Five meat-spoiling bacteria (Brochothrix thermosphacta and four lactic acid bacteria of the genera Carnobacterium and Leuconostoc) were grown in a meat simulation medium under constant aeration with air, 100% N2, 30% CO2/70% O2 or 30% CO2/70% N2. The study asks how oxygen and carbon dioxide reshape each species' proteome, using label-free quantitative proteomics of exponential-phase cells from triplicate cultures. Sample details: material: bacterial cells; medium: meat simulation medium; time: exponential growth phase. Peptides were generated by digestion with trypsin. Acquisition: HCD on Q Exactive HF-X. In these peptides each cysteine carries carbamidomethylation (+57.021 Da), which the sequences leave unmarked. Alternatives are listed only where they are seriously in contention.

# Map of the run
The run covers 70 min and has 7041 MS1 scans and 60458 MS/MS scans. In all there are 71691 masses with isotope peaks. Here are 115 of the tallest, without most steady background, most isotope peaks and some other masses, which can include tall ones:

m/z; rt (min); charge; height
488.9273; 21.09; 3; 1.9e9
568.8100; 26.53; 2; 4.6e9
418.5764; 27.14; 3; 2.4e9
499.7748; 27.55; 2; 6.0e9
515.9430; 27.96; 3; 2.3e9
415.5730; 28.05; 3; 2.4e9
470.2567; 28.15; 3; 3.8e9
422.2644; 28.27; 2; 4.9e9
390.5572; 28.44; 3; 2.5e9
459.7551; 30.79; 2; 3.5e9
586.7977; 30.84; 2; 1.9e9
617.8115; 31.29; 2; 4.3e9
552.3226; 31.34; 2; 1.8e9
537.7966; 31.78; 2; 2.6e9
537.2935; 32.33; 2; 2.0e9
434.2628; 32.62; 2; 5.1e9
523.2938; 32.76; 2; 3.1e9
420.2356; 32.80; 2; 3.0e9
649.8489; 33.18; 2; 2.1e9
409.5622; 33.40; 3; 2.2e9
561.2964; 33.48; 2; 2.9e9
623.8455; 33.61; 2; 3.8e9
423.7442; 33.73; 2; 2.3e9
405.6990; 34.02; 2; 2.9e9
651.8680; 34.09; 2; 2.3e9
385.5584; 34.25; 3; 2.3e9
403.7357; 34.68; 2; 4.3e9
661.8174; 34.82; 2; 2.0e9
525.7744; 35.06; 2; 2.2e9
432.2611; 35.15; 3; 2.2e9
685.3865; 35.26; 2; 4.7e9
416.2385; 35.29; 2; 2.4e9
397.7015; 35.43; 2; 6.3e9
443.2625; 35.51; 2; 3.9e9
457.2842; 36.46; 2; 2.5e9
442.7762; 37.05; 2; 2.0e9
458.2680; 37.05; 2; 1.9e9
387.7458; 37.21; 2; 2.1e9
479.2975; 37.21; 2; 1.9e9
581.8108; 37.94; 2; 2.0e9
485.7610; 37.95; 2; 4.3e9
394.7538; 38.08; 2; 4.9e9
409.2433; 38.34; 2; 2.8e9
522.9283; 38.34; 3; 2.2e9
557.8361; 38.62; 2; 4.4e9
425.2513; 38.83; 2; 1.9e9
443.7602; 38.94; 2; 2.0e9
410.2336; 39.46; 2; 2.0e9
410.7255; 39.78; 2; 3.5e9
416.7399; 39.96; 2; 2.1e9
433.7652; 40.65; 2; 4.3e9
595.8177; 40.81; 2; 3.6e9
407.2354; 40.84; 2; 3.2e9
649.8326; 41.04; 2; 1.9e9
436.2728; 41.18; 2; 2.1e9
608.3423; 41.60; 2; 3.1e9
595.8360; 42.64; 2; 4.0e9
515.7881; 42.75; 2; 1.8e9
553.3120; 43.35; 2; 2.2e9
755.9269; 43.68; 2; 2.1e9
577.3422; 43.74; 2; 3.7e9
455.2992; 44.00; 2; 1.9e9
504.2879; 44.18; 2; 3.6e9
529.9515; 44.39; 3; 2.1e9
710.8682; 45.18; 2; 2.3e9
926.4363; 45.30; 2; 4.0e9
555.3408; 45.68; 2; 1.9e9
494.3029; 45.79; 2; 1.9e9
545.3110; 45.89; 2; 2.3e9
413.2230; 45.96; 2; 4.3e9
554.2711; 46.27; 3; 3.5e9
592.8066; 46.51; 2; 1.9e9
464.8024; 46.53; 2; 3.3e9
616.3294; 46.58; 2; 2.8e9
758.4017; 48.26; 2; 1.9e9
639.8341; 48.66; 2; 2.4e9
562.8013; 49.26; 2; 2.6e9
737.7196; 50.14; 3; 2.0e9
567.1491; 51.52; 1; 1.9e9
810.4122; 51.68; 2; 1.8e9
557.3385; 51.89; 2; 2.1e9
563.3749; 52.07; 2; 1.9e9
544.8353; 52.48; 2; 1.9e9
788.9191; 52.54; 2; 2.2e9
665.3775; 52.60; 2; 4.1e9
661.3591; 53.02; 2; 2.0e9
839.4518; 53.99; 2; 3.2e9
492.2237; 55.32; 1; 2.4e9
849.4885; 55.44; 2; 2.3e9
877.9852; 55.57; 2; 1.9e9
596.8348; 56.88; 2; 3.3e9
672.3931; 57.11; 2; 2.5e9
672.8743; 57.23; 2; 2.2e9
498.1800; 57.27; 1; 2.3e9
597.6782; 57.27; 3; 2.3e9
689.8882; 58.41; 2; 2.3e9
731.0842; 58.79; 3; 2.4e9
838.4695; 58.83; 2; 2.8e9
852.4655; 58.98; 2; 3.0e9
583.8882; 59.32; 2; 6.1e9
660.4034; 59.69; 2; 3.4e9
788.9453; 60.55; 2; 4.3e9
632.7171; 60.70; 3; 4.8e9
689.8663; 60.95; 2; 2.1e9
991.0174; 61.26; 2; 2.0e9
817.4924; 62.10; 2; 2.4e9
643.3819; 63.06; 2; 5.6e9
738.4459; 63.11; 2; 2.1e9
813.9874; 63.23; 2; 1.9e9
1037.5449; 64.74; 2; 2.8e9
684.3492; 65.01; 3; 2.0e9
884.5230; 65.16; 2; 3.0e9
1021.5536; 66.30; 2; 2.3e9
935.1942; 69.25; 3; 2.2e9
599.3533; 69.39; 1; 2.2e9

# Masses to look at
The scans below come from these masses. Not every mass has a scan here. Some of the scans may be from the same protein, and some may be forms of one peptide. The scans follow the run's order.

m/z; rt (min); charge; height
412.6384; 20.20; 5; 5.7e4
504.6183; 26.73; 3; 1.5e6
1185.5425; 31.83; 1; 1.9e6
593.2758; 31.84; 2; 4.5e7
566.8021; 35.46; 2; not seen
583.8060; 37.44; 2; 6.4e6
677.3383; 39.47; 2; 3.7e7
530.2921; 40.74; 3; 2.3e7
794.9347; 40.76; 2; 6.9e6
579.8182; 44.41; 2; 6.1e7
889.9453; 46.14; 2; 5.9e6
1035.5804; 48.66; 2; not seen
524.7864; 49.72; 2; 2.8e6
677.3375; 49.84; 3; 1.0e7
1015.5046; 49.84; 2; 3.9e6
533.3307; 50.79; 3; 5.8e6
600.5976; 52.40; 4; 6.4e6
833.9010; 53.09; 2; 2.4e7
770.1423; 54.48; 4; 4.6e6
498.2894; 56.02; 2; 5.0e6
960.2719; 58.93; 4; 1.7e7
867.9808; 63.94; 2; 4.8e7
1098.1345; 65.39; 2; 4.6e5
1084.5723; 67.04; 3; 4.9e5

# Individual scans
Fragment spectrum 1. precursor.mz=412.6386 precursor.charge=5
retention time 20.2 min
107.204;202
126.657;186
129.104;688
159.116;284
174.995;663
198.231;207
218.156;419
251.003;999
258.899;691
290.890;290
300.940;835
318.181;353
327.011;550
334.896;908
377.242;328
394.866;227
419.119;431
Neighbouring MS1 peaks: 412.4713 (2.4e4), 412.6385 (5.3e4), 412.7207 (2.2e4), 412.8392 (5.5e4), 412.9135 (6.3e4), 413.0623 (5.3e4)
Peak labels: no assignments
Rank 1: none found

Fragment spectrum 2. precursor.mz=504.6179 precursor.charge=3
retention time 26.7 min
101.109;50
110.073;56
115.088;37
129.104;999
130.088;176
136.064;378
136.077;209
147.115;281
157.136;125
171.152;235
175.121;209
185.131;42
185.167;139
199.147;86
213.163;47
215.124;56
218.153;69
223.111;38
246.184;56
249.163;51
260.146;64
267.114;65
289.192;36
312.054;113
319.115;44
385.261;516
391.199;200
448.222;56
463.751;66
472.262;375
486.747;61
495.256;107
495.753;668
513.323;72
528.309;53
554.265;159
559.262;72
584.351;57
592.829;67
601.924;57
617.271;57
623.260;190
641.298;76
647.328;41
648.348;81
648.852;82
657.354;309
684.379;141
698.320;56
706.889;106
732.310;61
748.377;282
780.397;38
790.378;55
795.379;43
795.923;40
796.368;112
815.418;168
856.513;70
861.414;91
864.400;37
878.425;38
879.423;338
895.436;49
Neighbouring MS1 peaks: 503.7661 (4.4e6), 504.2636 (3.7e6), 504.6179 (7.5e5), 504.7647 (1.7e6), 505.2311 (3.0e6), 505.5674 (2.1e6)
Peak labels: imm(K) 101.109, a2 171.152, y1 175.121, b2 199.147, y4 513.323, y10++ 528.309, y11++ 592.829, y12-H2O++ 648.348, y12-H2O++ M+1 648.852, y12++ 657.354, y13++ 706.889, y8 856.513
Rank 1: VVEEAQGSKAPIQR
Estimated confidence: 99%
Source protein: Copper-exporting P-type ATPase (CNY62_07920, A0A1D2LYV5)
Probable co-eluting peptide: KMTM[Oxidation]DPIR/2 at m/z 504.26, with b2 260.146, y3 385.261, b5 623.260, y5 647.328, y6 748.377, y7 879.423

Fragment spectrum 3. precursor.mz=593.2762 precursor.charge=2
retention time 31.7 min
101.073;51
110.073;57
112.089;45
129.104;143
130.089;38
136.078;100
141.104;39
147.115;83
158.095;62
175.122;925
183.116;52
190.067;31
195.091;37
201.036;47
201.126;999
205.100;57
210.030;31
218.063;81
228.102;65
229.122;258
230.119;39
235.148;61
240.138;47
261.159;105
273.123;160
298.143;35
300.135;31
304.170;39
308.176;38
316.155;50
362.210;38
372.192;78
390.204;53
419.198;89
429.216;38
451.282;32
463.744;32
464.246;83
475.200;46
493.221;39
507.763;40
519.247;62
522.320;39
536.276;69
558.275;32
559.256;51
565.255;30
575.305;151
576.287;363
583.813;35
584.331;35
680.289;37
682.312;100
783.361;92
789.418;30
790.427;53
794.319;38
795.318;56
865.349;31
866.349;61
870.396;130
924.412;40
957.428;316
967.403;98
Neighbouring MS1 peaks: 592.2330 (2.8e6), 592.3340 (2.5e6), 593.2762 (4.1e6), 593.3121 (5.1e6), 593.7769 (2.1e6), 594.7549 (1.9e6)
Peak labels: y1-H2O 129.104, y1-NH3 130.089, imm(Y) 136.078, y1 147.115, a2 201.126, b2 229.122, y2 261.159, b3-H2O 298.143, b3 316.155, y3-H2O 372.192, y3 390.204, y4 519.247, y5 682.312, y6 783.361, y7 870.396, y8 957.428
Rank 1: DLSSTYEENK
Estimated confidence: 99%
Source protein: Cell shape-determining protein MreC (mreC, A0A1D2KDT8)

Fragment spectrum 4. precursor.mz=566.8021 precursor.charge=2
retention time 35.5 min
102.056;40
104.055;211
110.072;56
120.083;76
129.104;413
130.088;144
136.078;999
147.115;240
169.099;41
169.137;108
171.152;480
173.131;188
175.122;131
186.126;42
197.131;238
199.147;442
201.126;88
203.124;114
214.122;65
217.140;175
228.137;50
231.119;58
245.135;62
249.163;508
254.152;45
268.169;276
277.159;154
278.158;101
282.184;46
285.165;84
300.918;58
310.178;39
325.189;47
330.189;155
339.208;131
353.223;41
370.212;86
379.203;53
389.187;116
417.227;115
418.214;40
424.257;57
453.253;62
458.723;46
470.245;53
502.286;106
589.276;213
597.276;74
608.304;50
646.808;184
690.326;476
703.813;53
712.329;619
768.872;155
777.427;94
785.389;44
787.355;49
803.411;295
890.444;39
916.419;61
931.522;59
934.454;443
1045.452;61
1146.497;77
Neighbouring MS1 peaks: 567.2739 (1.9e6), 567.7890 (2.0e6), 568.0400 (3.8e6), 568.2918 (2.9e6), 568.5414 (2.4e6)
Peak labels: imm(M) 104.055, a2 171.152, y1 175.122, b2 199.147, b3 330.189, y3 417.227, y8-H2O++ 458.723, y5 589.276, y6 690.326, y7 803.411, y8 934.454
Rank 1: VVMLTGDNQR
Estimated confidence: 99%
Source protein: Copper-exporting P-type ATPase (CNY62_07920, A0A1D2LYV5)

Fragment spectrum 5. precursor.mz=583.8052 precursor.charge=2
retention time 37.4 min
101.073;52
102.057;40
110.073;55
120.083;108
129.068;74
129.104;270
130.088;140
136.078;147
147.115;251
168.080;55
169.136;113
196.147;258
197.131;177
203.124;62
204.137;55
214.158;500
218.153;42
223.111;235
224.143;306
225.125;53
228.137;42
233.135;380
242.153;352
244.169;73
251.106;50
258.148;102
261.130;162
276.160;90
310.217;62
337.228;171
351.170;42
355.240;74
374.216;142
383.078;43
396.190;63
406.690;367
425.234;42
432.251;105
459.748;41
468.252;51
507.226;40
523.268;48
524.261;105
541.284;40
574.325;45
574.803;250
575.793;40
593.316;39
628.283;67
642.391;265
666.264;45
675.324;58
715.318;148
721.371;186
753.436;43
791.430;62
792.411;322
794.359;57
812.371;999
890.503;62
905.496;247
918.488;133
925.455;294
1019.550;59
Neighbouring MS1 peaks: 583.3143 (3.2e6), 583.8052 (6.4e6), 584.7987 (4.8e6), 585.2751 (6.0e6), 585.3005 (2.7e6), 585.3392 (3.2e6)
Peak labels: a1 101.073, y1-H2O 129.104, y1-NH3 130.088, imm(Y) 136.078, y1 147.115, a2 214.158, y2 218.153, SY-CO internal 223.111, b2-H2O 224.143, b2-NH3 225.125, b2 242.153, SY internal 251.106, b3-H2O 337.228, b3 355.240, y7++ 406.690, y4 468.252, p-H2O++ 574.803, y5 628.283, PSCSYA internal 666.264, y6 715.318, y7-H2O 794.359, y7 812.371, y8 925.455
Rank 1: QIIPSCSYAK
Estimated confidence: 99%
Source protein: GNAT family N-acetyltransferase (BTBSAS_120059, A0A1D2JQN5)
Probable co-eluting peptide: M[Oxidation]IIAGASAYPR/2 at m/z 583.31, with b2 261.130, b3 374.216, y5 593.316, y7 721.371, y8 792.411, y9 905.496

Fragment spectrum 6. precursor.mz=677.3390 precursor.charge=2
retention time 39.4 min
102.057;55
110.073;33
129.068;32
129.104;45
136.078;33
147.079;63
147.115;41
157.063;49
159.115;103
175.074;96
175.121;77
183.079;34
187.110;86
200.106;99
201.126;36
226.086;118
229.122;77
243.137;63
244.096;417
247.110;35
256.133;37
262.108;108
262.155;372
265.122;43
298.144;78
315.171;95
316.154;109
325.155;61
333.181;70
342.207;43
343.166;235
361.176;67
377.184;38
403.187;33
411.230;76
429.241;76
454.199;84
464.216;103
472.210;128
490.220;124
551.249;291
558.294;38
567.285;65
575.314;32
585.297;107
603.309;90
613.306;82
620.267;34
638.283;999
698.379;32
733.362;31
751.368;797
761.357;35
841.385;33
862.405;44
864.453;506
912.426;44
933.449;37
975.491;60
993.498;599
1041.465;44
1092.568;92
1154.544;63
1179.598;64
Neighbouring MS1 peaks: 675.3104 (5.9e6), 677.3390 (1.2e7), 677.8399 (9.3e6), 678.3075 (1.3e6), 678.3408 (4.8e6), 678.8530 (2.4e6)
Peak labels: imm(E) 102.057, a2 147.079, b2-H2O 157.063, SV-CO internal 159.115, b2 175.074, y1 175.121, SV internal 187.110, LS internal 201.126, VE internal 229.122, EL internal 243.137, b3-H2O 244.096, b3 262.108, y2 262.155, SVE-H2O internal 298.144, SVE internal 316.154, a4 333.181, VEL internal 342.207, b4-H2O 343.166, b4 361.176, y3 377.184, SSVE internal 403.187, SVEL internal 429.241, y4 464.216, b5-H2O 472.210, b5 490.220, y5 551.249, a6 575.314, b6-H2O 585.297, b6 603.309, y6-H2O 620.267, y6 638.283, b7-H2O 698.379, y7-H2O 733.362, y7 751.368, y8 864.453, y9-H2O 975.491, y9 993.498, y10 1092.568, y11 1179.598
Rank 1: SSSVELLSSSDSR
Estimated confidence: 99%
Source protein: Cell shape-determining protein MreC (mreC, A0A1D2KDT8)

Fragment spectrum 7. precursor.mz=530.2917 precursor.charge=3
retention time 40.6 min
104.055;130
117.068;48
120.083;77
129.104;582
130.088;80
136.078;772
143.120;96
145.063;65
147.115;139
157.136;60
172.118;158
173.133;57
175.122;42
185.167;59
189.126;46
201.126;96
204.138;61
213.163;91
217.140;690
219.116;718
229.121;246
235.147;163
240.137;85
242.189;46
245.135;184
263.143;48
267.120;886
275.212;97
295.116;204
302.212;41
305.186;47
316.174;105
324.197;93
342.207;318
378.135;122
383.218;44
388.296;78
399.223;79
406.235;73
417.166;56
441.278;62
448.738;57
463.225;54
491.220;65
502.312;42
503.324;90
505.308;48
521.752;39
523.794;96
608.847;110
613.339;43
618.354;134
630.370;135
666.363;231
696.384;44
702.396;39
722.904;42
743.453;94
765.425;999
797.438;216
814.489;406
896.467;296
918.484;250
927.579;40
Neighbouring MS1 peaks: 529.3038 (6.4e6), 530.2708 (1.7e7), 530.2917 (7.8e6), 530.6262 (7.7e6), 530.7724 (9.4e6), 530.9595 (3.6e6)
Peak labels: imm(M) 104.055, a2 117.068, y1-H2O 129.104, y1-NH3 130.088, b2 145.063, y1 147.115, y2 204.138, b3-H2O 240.137, y3 305.186, y4 406.235, y5 505.308, y10++ 523.794, y12++ 608.847, y13++ 666.363, y14++ 722.904, y9 918.484
Rank 1: GSLDGIKPNMAVTTGK
Estimated confidence: 90%
Source protein: Cell shape-determining protein MreC (mreC, A0A1D2KDT8)
Probable co-eluting peptide: YMFDDLKK/2 at m/z 530.27, with y2 275.212, b2 295.116, y3 388.296, y4 503.324, y5 618.354, y6 765.425, y7 896.467

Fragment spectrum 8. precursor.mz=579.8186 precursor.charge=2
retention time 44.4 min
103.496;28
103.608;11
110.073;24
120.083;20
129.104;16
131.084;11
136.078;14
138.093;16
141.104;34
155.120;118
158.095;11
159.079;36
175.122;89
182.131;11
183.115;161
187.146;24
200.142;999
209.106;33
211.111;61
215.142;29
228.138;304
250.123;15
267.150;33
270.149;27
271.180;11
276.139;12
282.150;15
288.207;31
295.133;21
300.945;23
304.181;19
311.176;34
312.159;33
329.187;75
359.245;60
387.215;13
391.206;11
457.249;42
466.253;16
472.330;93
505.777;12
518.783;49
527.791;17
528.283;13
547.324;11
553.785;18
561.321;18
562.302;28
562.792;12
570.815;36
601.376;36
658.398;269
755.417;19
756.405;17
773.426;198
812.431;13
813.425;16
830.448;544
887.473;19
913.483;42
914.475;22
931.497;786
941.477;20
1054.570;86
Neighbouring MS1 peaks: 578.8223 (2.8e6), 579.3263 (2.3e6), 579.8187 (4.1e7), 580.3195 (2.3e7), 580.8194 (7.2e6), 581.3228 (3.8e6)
Peak labels: TG-CO internal 131.084, y1-NH3 158.095, TG internal 159.079, y1 175.122, LT-CO internal 187.146, a2 200.142, b2-NH3 211.111, LT internal 215.142, b2 228.138, y2-NH3 271.180, y2 288.207, b3-H2O 311.176, b3-NH3 312.159, b3 329.187, y3 359.245, y7++ 387.215, y9-H2O++ 457.249, y9++ 466.253, y4 472.330, p-H2O++ 570.815, y5 601.376, y6 658.398, y7-H2O 755.417, y7-NH3 756.405, y7 773.426, y8-H2O 812.431, y8-NH3 813.425, y8 830.448, y9-H2O 913.483, y9-NH3 914.475, y9 931.497
Rank 1: NLTGN[Deamidated]GELALR
Estimated confidence: 99%
Source protein: Phosphopentomutase (deoB, A0A1D2KBN2)

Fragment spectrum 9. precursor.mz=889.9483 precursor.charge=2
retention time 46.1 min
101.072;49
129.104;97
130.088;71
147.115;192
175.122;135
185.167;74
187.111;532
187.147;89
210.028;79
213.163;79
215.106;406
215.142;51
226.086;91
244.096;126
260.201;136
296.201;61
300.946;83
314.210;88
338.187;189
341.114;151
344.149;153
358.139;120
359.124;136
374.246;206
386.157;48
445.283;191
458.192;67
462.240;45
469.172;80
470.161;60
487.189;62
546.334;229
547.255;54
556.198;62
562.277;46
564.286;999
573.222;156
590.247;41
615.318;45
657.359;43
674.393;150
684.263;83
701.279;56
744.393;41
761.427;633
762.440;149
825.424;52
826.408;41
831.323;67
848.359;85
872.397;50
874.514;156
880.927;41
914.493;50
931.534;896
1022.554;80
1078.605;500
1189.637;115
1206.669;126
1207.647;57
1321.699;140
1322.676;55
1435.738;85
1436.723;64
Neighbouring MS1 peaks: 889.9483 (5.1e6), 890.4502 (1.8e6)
Peak labels: imm(Q) 101.072, y1-H2O 129.104, y1-NH3 130.088, y1 147.115, a2 187.111, b2 215.106, EN-H2O internal 226.086, EN internal 244.096, y2 260.201, END-H2O internal 341.114, b3 344.149, NDQ internal 358.139, END internal 359.124, y3 374.246, y4 445.283, b4 458.192, ENDQ internal 487.189, y5 546.334, b5-NH3 556.198, b5 573.222, y6 674.393, b6-NH3 684.263, b6 701.279, y7-NH3 744.393, y7 761.427, b7-NH3 831.323, b7 848.359, y8 874.514, y9 931.534, y10 1078.605, y11-NH3 1189.637, y11 1206.669, y12 1321.699, y13 1435.738
Rank 1: DVENDQFGLSQTANIK
Estimated confidence: 99%
Source protein: Cell shape-determining protein MreC (mreC, A0A1D2KDT8)

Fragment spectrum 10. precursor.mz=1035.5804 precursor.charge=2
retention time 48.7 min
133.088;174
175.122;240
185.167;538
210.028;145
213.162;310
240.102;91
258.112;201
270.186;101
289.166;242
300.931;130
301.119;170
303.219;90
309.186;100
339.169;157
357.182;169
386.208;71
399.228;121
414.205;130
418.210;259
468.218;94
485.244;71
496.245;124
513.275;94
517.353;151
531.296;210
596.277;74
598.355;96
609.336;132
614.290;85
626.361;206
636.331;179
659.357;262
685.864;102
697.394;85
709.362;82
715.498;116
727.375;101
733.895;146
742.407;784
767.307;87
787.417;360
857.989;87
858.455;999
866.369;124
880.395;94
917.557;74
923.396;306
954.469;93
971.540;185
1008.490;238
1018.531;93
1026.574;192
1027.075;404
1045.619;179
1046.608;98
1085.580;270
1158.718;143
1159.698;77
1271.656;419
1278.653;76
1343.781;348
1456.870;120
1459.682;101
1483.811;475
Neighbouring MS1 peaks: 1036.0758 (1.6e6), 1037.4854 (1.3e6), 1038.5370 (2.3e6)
Peak labels: y1 175.122, b2-H2O 240.102, b2 258.112, y2 303.219, b3-H2O 339.169, b3 357.182, b4-H2O 468.218, QVEQ internal 485.244, y4 517.353, b5-H2O 596.277, b5 614.290, b6-H2O 709.362, y6 715.498, b6 727.375, y8 917.557, p-H2O++ 1026.574, p-NH3++ 1027.075, y9 1045.619, y12 1343.781, y13 1456.870
Rank 1: EQVEQLGQLQSDVVTLKR
Estimated confidence: 99%
Source protein: Cell shape-determining protein MreC (mreC, A0A1D2KDT8)

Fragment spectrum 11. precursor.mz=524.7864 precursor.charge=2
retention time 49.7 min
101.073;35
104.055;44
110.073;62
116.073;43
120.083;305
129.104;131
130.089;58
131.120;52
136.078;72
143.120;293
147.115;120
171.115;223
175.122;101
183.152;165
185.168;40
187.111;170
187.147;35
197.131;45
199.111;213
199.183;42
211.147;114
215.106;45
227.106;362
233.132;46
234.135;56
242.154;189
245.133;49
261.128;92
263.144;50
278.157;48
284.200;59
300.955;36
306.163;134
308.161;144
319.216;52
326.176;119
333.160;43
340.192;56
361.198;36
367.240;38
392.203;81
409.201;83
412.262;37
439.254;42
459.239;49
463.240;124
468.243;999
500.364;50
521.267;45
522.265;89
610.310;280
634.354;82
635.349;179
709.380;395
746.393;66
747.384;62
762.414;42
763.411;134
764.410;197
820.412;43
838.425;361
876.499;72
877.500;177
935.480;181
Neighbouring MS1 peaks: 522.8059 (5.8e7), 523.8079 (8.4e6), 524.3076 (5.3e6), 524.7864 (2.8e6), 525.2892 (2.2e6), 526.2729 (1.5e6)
Peak labels: imm(M) 104.055, imm(F) 120.083, y1-H2O 129.104, y1-NH3 130.089, y1 147.115, a2 183.152, PE-CO internal 199.111, b2 211.147, PE internal 227.106, y2-NH3 261.128, y2 278.157, PEV internal 326.176, FAN internal 333.160, b3 340.192, y3 392.203, y8-H2O++ 459.239, y4 463.240, y8++ 468.243, y5 610.310, y6 709.380, y7-H2O 820.412, y7 838.425, y8 935.480
Rank 1: LPEVFANMK
Estimated confidence: 99%
Source protein: Phosphopentomutase (deoB, A0A1D2KBN2)

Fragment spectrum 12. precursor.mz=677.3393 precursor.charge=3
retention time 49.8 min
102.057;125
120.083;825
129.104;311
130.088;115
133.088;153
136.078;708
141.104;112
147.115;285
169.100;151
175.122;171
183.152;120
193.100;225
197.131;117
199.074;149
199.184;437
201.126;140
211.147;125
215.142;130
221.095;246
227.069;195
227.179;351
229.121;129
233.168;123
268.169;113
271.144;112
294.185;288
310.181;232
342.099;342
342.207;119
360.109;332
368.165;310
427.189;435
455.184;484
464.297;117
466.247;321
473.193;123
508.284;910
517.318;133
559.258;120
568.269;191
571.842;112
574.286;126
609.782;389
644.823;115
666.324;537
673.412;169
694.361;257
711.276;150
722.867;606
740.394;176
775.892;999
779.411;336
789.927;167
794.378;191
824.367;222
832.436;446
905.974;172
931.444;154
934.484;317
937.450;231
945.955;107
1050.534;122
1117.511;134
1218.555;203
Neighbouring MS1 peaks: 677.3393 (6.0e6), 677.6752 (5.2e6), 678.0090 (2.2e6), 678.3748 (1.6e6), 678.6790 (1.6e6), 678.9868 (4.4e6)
Peak labels: a1 102.057, y1-H2O 129.104, y1-NH3 130.088, imm(Y) 136.078, y1 147.115, b2-H2O 227.069, y2 310.181, b3-H2O 342.099, DLL internal 342.207, b3 360.109, b4-H2O 455.184, b4 473.193, y4 508.284, y10++ 559.258, b5-H2O 568.269, y11++ 609.782, y12++ 666.324, y13++ 722.867, y14++ 779.411, y7 794.378, y8 931.444, y10 1117.511, y11 1218.555
Rank 1: EDDLLIITADHGNDPTYK
Estimated confidence: 99%
Source protein: Phosphopentomutase (deoB, A0A1D2KBN2)

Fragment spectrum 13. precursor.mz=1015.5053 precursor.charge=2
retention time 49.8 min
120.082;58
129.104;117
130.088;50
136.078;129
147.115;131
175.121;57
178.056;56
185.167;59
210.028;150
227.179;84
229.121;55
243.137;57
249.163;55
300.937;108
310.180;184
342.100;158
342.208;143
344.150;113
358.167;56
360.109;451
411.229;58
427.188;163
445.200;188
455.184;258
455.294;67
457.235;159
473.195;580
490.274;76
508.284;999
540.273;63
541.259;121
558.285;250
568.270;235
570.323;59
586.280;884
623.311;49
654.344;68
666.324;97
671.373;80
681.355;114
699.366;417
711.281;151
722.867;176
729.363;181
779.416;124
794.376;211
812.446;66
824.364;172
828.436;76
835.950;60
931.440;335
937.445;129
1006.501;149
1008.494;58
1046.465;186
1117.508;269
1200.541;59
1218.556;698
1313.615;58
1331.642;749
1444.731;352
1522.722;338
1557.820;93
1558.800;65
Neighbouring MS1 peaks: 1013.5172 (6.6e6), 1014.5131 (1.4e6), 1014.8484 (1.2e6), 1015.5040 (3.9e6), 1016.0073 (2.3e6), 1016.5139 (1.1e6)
Same neutral mass as scan 12, at another charge and at about the same time. Recurring here: that scan's y4, y7, y8, y10, y11, y12++, y13++ and y14++.
Peak labels: y1-H2O 129.104, y1-NH3 130.088, imm(Y) 136.078, y1 147.115, LL internal 227.179, DL internal 229.121, y2 310.180, b3-H2O 342.100, DLL internal 342.208, DDL internal 344.150, b3 360.109, y3 411.229, a4 445.200, b4-H2O 455.184, DLLI internal 455.294, DDLL internal 457.235, b4 473.195, y4-H2O 490.274, y4 508.284, a5 558.285, b5-H2O 568.270, b5 586.280, y5 623.311, y12++ 666.324, a6 671.373, b6-H2O 681.355, b6 699.366, y13++ 722.867, y14++ 779.416, y7 794.376, b7 812.446, y15++ 835.950, y8 931.440, p-H2O++ 1006.501, y9 1046.465, y10 1117.508, y11-H2O 1200.541, y11 1218.556, y12 1331.642, y13 1444.731, b14 1522.722, y14 1557.820
Rank 1: EDDLLIITADHGNDPTYK
Estimated confidence: 99%
Source protein: Phosphopentomutase (deoB, A0A1D2KBN2)

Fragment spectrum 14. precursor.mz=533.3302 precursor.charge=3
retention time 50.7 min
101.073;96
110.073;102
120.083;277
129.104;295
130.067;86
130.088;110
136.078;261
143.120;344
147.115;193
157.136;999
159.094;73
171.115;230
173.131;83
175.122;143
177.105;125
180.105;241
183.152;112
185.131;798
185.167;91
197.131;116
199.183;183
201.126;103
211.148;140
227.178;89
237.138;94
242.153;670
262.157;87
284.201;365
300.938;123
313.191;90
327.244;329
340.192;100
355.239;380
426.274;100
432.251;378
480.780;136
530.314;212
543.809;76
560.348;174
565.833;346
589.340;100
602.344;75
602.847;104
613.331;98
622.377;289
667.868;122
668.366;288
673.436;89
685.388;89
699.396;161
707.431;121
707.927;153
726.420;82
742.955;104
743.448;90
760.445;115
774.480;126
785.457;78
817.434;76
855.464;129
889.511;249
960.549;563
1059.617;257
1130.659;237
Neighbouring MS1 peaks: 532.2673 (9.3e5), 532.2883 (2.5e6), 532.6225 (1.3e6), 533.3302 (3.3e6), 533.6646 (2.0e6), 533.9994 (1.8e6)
Peak labels: y1-H2O 129.104, y1-NH3 130.088, GI-CO internal 143.120, y1 147.115, a2 157.136, GI internal 171.115, b2 185.131, II-CO internal 199.183, II internal 227.178, b3 242.153, GII internal 284.201, a4 327.244, b4 355.239, y4 432.251, y9++ 480.780, y10++ 530.314, y5 560.348, y11++ 565.833, y12++ 622.377, y6 673.436, y14++ 707.431, y14++ M+1 707.927, y15++ 742.955, y7 774.480, y8 889.511, y9 960.549, y10 1059.617, y11 1130.659
Rank 1: IAGIIAVADTIKPTSK
Estimated confidence: 99%
Source protein: Copper-exporting P-type ATPase (CNY62_07920, A0A1D2LYV5)

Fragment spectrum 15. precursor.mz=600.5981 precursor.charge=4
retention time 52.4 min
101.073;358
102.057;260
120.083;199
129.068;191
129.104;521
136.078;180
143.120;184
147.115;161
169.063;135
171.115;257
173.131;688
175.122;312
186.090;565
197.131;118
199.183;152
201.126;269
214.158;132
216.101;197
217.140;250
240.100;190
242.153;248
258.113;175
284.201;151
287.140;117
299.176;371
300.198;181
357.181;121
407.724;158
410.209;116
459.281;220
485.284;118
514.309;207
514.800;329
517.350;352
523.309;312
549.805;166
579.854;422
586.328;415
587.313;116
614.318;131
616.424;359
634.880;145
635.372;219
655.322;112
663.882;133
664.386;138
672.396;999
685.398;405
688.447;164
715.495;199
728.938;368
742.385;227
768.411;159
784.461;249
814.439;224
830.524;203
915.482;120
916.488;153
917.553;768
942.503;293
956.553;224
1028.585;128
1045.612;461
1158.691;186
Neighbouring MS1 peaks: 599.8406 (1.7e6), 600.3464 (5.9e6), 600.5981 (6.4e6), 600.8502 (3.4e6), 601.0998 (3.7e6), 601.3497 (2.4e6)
Peak labels: imm(Q) 101.073, imm(E) 102.057, LG-CO internal 143.120, LG internal 171.115, a2 173.131, y1 175.122, GQ internal 186.090, b2 201.126, QL-CO internal 214.158, QS internal 216.101, EQ-H2O internal 240.100, QL internal 242.153, EQ internal 258.113, QLG internal 299.176, y5-NH3++ 300.198, EQV internal 357.181, b7++ 407.724, y8++ 459.281, y9-H2O++ 514.309, y9-NH3++ 514.800, y4 517.350, y9++ 523.309, y10++ 579.854, b5 586.328, y5 616.424, y11-H2O++ 634.880, y11-NH3++ 635.372, y12-NH3++ 663.882, y12-NH3++ M+1 664.386, y12++ 672.396, b6 685.398, y6 715.495, y13++ 728.938, y14-NH3++ 784.461, b7 814.439, y7 830.524, y8 917.553, b8 942.503, y9-NH3 1028.585, y9 1045.612, y10 1158.691
Rank 1: SLKEQVEQLGQLQSDVVTLKR via the M+1 peak
Estimated confidence: 99%
Source protein: Cell shape-determining protein MreC (mreC, A0A1D2KDT8)

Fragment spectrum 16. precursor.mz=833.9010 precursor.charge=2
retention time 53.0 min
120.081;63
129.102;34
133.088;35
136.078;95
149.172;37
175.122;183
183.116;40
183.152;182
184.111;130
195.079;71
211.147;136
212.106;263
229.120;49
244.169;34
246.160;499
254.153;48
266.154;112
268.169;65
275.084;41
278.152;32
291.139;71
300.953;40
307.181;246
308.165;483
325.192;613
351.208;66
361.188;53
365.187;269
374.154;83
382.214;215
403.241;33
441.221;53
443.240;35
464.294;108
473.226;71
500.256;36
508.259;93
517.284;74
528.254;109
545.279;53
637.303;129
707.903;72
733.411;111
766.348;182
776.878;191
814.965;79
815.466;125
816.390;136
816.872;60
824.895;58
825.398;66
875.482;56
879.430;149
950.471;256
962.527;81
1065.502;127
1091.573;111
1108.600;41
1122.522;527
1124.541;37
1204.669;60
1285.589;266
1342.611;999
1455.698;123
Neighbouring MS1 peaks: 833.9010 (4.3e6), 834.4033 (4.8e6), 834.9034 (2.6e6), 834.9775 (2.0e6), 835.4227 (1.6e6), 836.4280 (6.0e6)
Peak labels: imm(F) 120.081, imm(Y) 136.078, y1 175.122, PI-CO internal 183.152, a2 184.111, b2-NH3 195.079, PI internal 211.147, b2 212.106, y2 246.160, PIG internal 268.169, b3-H2O 307.181, b3-NH3 308.165, b3 325.192, y3 361.188, b4-NH3 365.187, b4 382.214, y4 508.259, a5 517.284, b5-NH3 528.254, b5 545.279, y5 637.303, y6 766.348, y14++ 776.878, p-H2O++ 824.895, p-H2O++ M+1 825.398, y7 879.430, y8 950.471, y9 1065.502, y10 1122.522, y11 1285.589, y12 1342.611, y13 1455.698
Rank 1: NPIGYGDALEEFDAR
Estimated confidence: 99%
Source protein: Phosphopentomutase (deoB, A0A1D2KBN2)

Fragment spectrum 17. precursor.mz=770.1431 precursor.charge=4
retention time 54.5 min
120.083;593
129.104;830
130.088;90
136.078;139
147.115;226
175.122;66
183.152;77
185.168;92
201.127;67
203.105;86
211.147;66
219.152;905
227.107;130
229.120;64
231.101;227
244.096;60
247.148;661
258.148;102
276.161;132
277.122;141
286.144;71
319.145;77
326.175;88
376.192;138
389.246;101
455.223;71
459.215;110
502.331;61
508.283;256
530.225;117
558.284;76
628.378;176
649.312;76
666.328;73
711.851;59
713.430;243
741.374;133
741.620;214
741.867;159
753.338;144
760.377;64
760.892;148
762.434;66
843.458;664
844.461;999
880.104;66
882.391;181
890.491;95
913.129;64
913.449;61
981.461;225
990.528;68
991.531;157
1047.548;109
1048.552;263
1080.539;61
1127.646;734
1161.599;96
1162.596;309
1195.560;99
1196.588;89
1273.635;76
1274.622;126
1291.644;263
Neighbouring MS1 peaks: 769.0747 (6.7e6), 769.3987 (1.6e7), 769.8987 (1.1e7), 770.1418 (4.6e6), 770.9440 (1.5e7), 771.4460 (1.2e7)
Peak labels: no assignments
Rank 1: not identified

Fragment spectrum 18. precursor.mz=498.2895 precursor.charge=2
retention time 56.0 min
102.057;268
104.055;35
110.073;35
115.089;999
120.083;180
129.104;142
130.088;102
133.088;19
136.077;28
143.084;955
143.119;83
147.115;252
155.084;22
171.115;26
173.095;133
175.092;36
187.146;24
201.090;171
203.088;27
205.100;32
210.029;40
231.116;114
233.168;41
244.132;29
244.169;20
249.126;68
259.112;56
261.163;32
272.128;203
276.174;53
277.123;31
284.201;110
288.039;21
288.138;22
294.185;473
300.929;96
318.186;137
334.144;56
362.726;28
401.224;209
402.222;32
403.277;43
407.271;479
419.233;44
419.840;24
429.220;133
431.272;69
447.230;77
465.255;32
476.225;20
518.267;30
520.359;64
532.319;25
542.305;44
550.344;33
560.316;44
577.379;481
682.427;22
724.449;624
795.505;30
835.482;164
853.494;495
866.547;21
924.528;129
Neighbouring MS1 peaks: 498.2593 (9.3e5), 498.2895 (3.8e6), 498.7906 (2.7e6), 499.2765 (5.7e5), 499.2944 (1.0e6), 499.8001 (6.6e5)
Peak labels: imm(E) 102.057, a2 115.089, imm(F) 120.083, y1-H2O 129.104, y1-NH3 130.088, b2 143.084, GI-CO internal 143.119, y1 147.115, GI internal 171.115, AE-CO internal 173.095, AE internal 201.090, FG internal 205.100, LF-CO internal 233.168, a3 244.132, EF-CO internal 249.126, EF-H2O internal 259.112, LF internal 261.163, b3 272.128, y2-H2O 276.174, EF internal 277.123, GIL internal 284.201, y2 294.185, FGI internal 318.186, EFG internal 334.144, y6++ 362.726, y3 407.271, FGIL internal 431.272, EFGI internal 447.230, b5 476.225, y4 520.359, y5 577.379, y6 724.449, y7-H2O 835.482, y7 853.494, y8 924.528
Rank 1: AAEFGILFK
Estimated confidence: 99%
Source protein: Copper-exporting P-type ATPase (CNY62_07920, A0A1D2LYV5)

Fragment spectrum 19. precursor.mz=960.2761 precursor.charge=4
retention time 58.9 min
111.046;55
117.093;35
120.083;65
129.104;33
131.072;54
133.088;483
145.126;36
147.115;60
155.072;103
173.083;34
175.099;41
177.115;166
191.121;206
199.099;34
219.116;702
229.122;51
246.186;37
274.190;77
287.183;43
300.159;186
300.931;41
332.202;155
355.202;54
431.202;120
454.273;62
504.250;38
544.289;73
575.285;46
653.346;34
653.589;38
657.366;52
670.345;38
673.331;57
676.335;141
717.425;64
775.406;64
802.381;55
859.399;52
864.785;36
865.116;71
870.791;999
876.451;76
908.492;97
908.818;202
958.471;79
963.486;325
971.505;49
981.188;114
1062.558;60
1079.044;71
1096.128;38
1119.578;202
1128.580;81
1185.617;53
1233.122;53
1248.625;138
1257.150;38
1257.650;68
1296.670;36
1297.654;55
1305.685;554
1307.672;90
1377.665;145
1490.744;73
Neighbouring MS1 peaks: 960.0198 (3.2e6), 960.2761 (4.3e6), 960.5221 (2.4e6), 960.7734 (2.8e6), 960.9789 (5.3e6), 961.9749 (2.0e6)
Peak labels: no assignments
Rank 1: unassigned

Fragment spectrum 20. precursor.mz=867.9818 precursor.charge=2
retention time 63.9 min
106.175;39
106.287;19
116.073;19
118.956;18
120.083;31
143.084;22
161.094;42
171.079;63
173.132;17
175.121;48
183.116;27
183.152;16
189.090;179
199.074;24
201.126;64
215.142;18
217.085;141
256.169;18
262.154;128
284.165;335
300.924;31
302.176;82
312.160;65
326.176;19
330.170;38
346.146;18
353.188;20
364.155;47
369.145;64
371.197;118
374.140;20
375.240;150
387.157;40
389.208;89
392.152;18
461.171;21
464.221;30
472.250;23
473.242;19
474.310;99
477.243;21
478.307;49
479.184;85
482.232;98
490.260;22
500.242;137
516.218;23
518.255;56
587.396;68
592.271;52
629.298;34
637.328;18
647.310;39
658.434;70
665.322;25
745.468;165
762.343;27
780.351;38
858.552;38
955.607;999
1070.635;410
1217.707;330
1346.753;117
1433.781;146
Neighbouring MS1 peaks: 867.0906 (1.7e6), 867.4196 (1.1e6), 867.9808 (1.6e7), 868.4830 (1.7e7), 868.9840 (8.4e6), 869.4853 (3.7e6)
Peak labels: imm(F) 120.083, a2 161.094, b2-H2O 171.079, LS-CO internal 173.132, y1 175.121, LS-H2O internal 183.116, b2 189.090, SE-H2O internal 199.074, LS internal 201.126, TL internal 215.142, SE internal 217.085, y2 262.154, b3-H2O 284.165, b3 302.176, LSE-H2O internal 312.160, DPI internal 326.176, LSE internal 330.170, SEF-H2O internal 346.146, SEF internal 364.155, b4-H2O 371.197, EFD-H2O internal 374.140, y3 375.240, b4 389.208, EFD internal 392.152, FDPI internal 473.242, y4 474.310, LSEF internal 477.243, y9++ 478.307, SEFD internal 479.184, a5 490.260, b5-H2O 500.242, b5 518.255, y5 587.396, a6 637.328, b6-H2O 647.310, y6 658.434, b6 665.322, y7 745.468, b7-H2O 762.343, b7 780.351, y8 858.552, y9 955.607, y10 1070.635, y11 1217.707, y12 1346.753, y13 1433.781
Rank 1: STLSEFDPISALVISR
Estimated confidence: 99%
Source protein: Cell shape-determining protein MreC (mreC, A0A1D2KDT8)

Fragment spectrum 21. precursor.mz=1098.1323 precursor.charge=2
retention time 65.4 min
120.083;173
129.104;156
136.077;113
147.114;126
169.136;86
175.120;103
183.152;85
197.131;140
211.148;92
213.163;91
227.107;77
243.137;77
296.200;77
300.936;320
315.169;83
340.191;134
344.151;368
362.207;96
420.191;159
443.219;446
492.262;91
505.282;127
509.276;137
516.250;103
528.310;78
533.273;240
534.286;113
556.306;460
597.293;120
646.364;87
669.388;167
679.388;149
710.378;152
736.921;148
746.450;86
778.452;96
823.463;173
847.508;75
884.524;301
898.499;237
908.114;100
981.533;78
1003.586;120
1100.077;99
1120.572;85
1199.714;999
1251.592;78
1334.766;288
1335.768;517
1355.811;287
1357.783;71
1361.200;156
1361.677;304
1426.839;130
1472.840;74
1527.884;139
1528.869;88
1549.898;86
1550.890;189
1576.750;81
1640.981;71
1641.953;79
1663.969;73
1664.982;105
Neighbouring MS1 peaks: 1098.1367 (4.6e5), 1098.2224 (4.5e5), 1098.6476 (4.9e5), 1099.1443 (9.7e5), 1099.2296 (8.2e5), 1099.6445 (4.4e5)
Peak labels: imm(F) 120.083, y1-H2O 129.104, y1 147.114, y4 362.207, b4 420.191, a5 505.282, y5 509.276, b5-NH3 516.250, b5 533.273, b6 646.364, y7 679.388, y8 778.452, y13 1334.766, y15 1549.898
Rank 1: FASNIISKPVNFVVGIFSGAK
Estimated confidence: 90%
Source protein: Cell shape-determining protein MreC (mreC, A0A1D2KDT8)

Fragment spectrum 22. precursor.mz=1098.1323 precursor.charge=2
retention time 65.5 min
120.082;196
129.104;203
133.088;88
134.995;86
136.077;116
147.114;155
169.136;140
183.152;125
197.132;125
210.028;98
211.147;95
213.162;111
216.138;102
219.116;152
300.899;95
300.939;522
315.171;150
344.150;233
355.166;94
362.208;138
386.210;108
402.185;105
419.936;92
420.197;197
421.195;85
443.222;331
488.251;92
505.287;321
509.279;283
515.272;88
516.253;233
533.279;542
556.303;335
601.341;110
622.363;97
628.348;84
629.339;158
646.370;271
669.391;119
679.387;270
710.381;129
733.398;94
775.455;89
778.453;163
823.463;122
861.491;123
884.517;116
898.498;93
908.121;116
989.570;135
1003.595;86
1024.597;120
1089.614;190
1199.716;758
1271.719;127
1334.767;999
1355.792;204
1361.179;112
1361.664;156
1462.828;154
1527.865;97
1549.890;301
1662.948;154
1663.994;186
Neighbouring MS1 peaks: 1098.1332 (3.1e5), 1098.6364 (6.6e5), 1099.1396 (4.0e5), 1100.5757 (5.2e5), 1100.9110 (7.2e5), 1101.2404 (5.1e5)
The same precursor as scan 21 and at about the same time. Shared peaks include scan 21's b6, y1, y4, y5, y7, y8, y13 and y15.
Peak labels: imm(F) 120.082, y1-H2O 129.104, y1 147.114, PV-CO internal 169.136, PV internal 197.132, SK internal 216.138, b2 219.116, SNI internal 315.171, y4 362.208, ASNI internal 386.210, b4-H2O 402.185, b4 420.197, y5 509.279, b5-H2O 515.272, b5-NH3 516.253, b5 533.279, y6 622.363, b6-H2O 628.348, b6-NH3 629.339, b6 646.370, y7 679.387, b7 733.398, y15++ 775.455, y8 778.453, b8 861.491, y10 1024.597, p-NH3++ 1089.614, y13 1334.767, y15 1549.890
Rank 1: FASNIISKPVNFVVGIFSGAK
Estimated confidence: 99%
Source protein: Cell shape-determining protein MreC (mreC, A0A1D2KDT8)

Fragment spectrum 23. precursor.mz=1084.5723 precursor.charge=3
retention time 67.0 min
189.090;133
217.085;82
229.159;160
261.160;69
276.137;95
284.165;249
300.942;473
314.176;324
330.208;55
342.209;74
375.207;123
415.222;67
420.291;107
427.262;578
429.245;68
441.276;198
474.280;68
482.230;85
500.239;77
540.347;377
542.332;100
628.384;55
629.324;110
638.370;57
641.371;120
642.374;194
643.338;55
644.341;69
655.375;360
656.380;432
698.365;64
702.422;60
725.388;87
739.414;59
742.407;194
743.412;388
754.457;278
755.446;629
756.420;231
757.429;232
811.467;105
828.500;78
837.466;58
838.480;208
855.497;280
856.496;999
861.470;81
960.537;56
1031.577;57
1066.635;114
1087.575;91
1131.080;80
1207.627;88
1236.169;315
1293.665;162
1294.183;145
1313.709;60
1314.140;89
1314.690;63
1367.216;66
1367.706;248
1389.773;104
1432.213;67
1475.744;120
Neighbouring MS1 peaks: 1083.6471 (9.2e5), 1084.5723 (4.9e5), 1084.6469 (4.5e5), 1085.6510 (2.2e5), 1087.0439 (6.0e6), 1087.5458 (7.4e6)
Peak labels: b2 189.090, y2 261.160, b3-H2O 284.165, b5-H2O 500.239, y6 702.422, y19++ 1087.575, y20++ 1131.080, y10 1207.627, y22++ 1236.169, y23++ 1293.665, y24++ 1367.216, y24++ M+1 1367.706
Rank 1: STLSEFDPISALVISRDPDGWFDQVTINK via the M+1 peak
Estimated confidence: 90%
Source protein: Cell shape-determining protein MreC (mreC, A0A1D2KDT8)

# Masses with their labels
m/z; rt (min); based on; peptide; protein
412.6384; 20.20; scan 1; not assigned; -
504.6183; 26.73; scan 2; VVEEAQGSKAPIQR; Copper-exporting P-type ATPase (A0A1D2LYV5)
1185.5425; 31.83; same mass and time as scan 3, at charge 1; DLSSTYEENK; mreC
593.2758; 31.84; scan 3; DLSSTYEENK; mreC
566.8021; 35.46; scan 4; VVMLTGDNQR; Copper-exporting P-type ATPase (A0A1D2LYV5)
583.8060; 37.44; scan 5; QIIPSCSYAK; GNAT family N-acetyltransferase (A0A1D2JQN5)
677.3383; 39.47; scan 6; SSSVELLSSSDSR; mreC
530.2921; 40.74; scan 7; GSLDGIKPNMAVTTGK; mreC
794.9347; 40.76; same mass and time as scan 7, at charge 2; GSLDGIKPNMAVTTGK; mreC
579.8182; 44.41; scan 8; NLTGN[Deamidated]GELALR; deoB
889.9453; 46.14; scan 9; DVENDQFGLSQTANIK; mreC
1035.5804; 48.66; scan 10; EQVEQLGQLQSDVVTLKR; mreC
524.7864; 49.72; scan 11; LPEVFANMK; deoB
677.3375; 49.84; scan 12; EDDLLIITADHGNDPTYK; deoB
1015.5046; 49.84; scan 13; EDDLLIITADHGNDPTYK; deoB
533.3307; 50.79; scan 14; IAGIIAVADTIKPTSK; Copper-exporting P-type ATPase (A0A1D2LYV5)
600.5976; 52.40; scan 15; SLKEQVEQLGQLQSDVVTLKR via the M+1 peak; mreC
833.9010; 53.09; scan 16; NPIGYGDALEEFDAR; deoB
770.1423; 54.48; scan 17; not assigned; -
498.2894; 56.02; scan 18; AAEFGILFK; Copper-exporting P-type ATPase (A0A1D2LYV5)
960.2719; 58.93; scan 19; not assigned; -
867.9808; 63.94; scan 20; STLSEFDPISALVISR; mreC
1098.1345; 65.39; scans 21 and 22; FASNIISKPVNFVVGIFSGAK; mreC
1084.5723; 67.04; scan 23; STLSEFDPISALVISRDPDGWFDQVTINK via the M+1 peak; mreC

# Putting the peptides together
- Scans 2, 4, 14 and 18: 4 peptides of Copper-exporting P-type ATPase (CNY62_07920, A0A1D2LYV5). These scans cover residues 394-407, 474-482, 619-634 and 647-656 of its 805 residues.
- Scans 3, 6, 7, 9, 10, 15, 20, 21, 22 and 23: 9 peptides of Cell shape-determining protein MreC (mreC, A0A1D2KDT8). These scans cover residues 47-98, 111-155, 168-180 and 246-261 of its 283 residues.
- Scans 8, 11, 12, 13 and 16: 4 peptides of Phosphopentomutase (deoB, A0A1D2KBN2). These scans cover residues 296-337 and 354-364 of its 394 residues.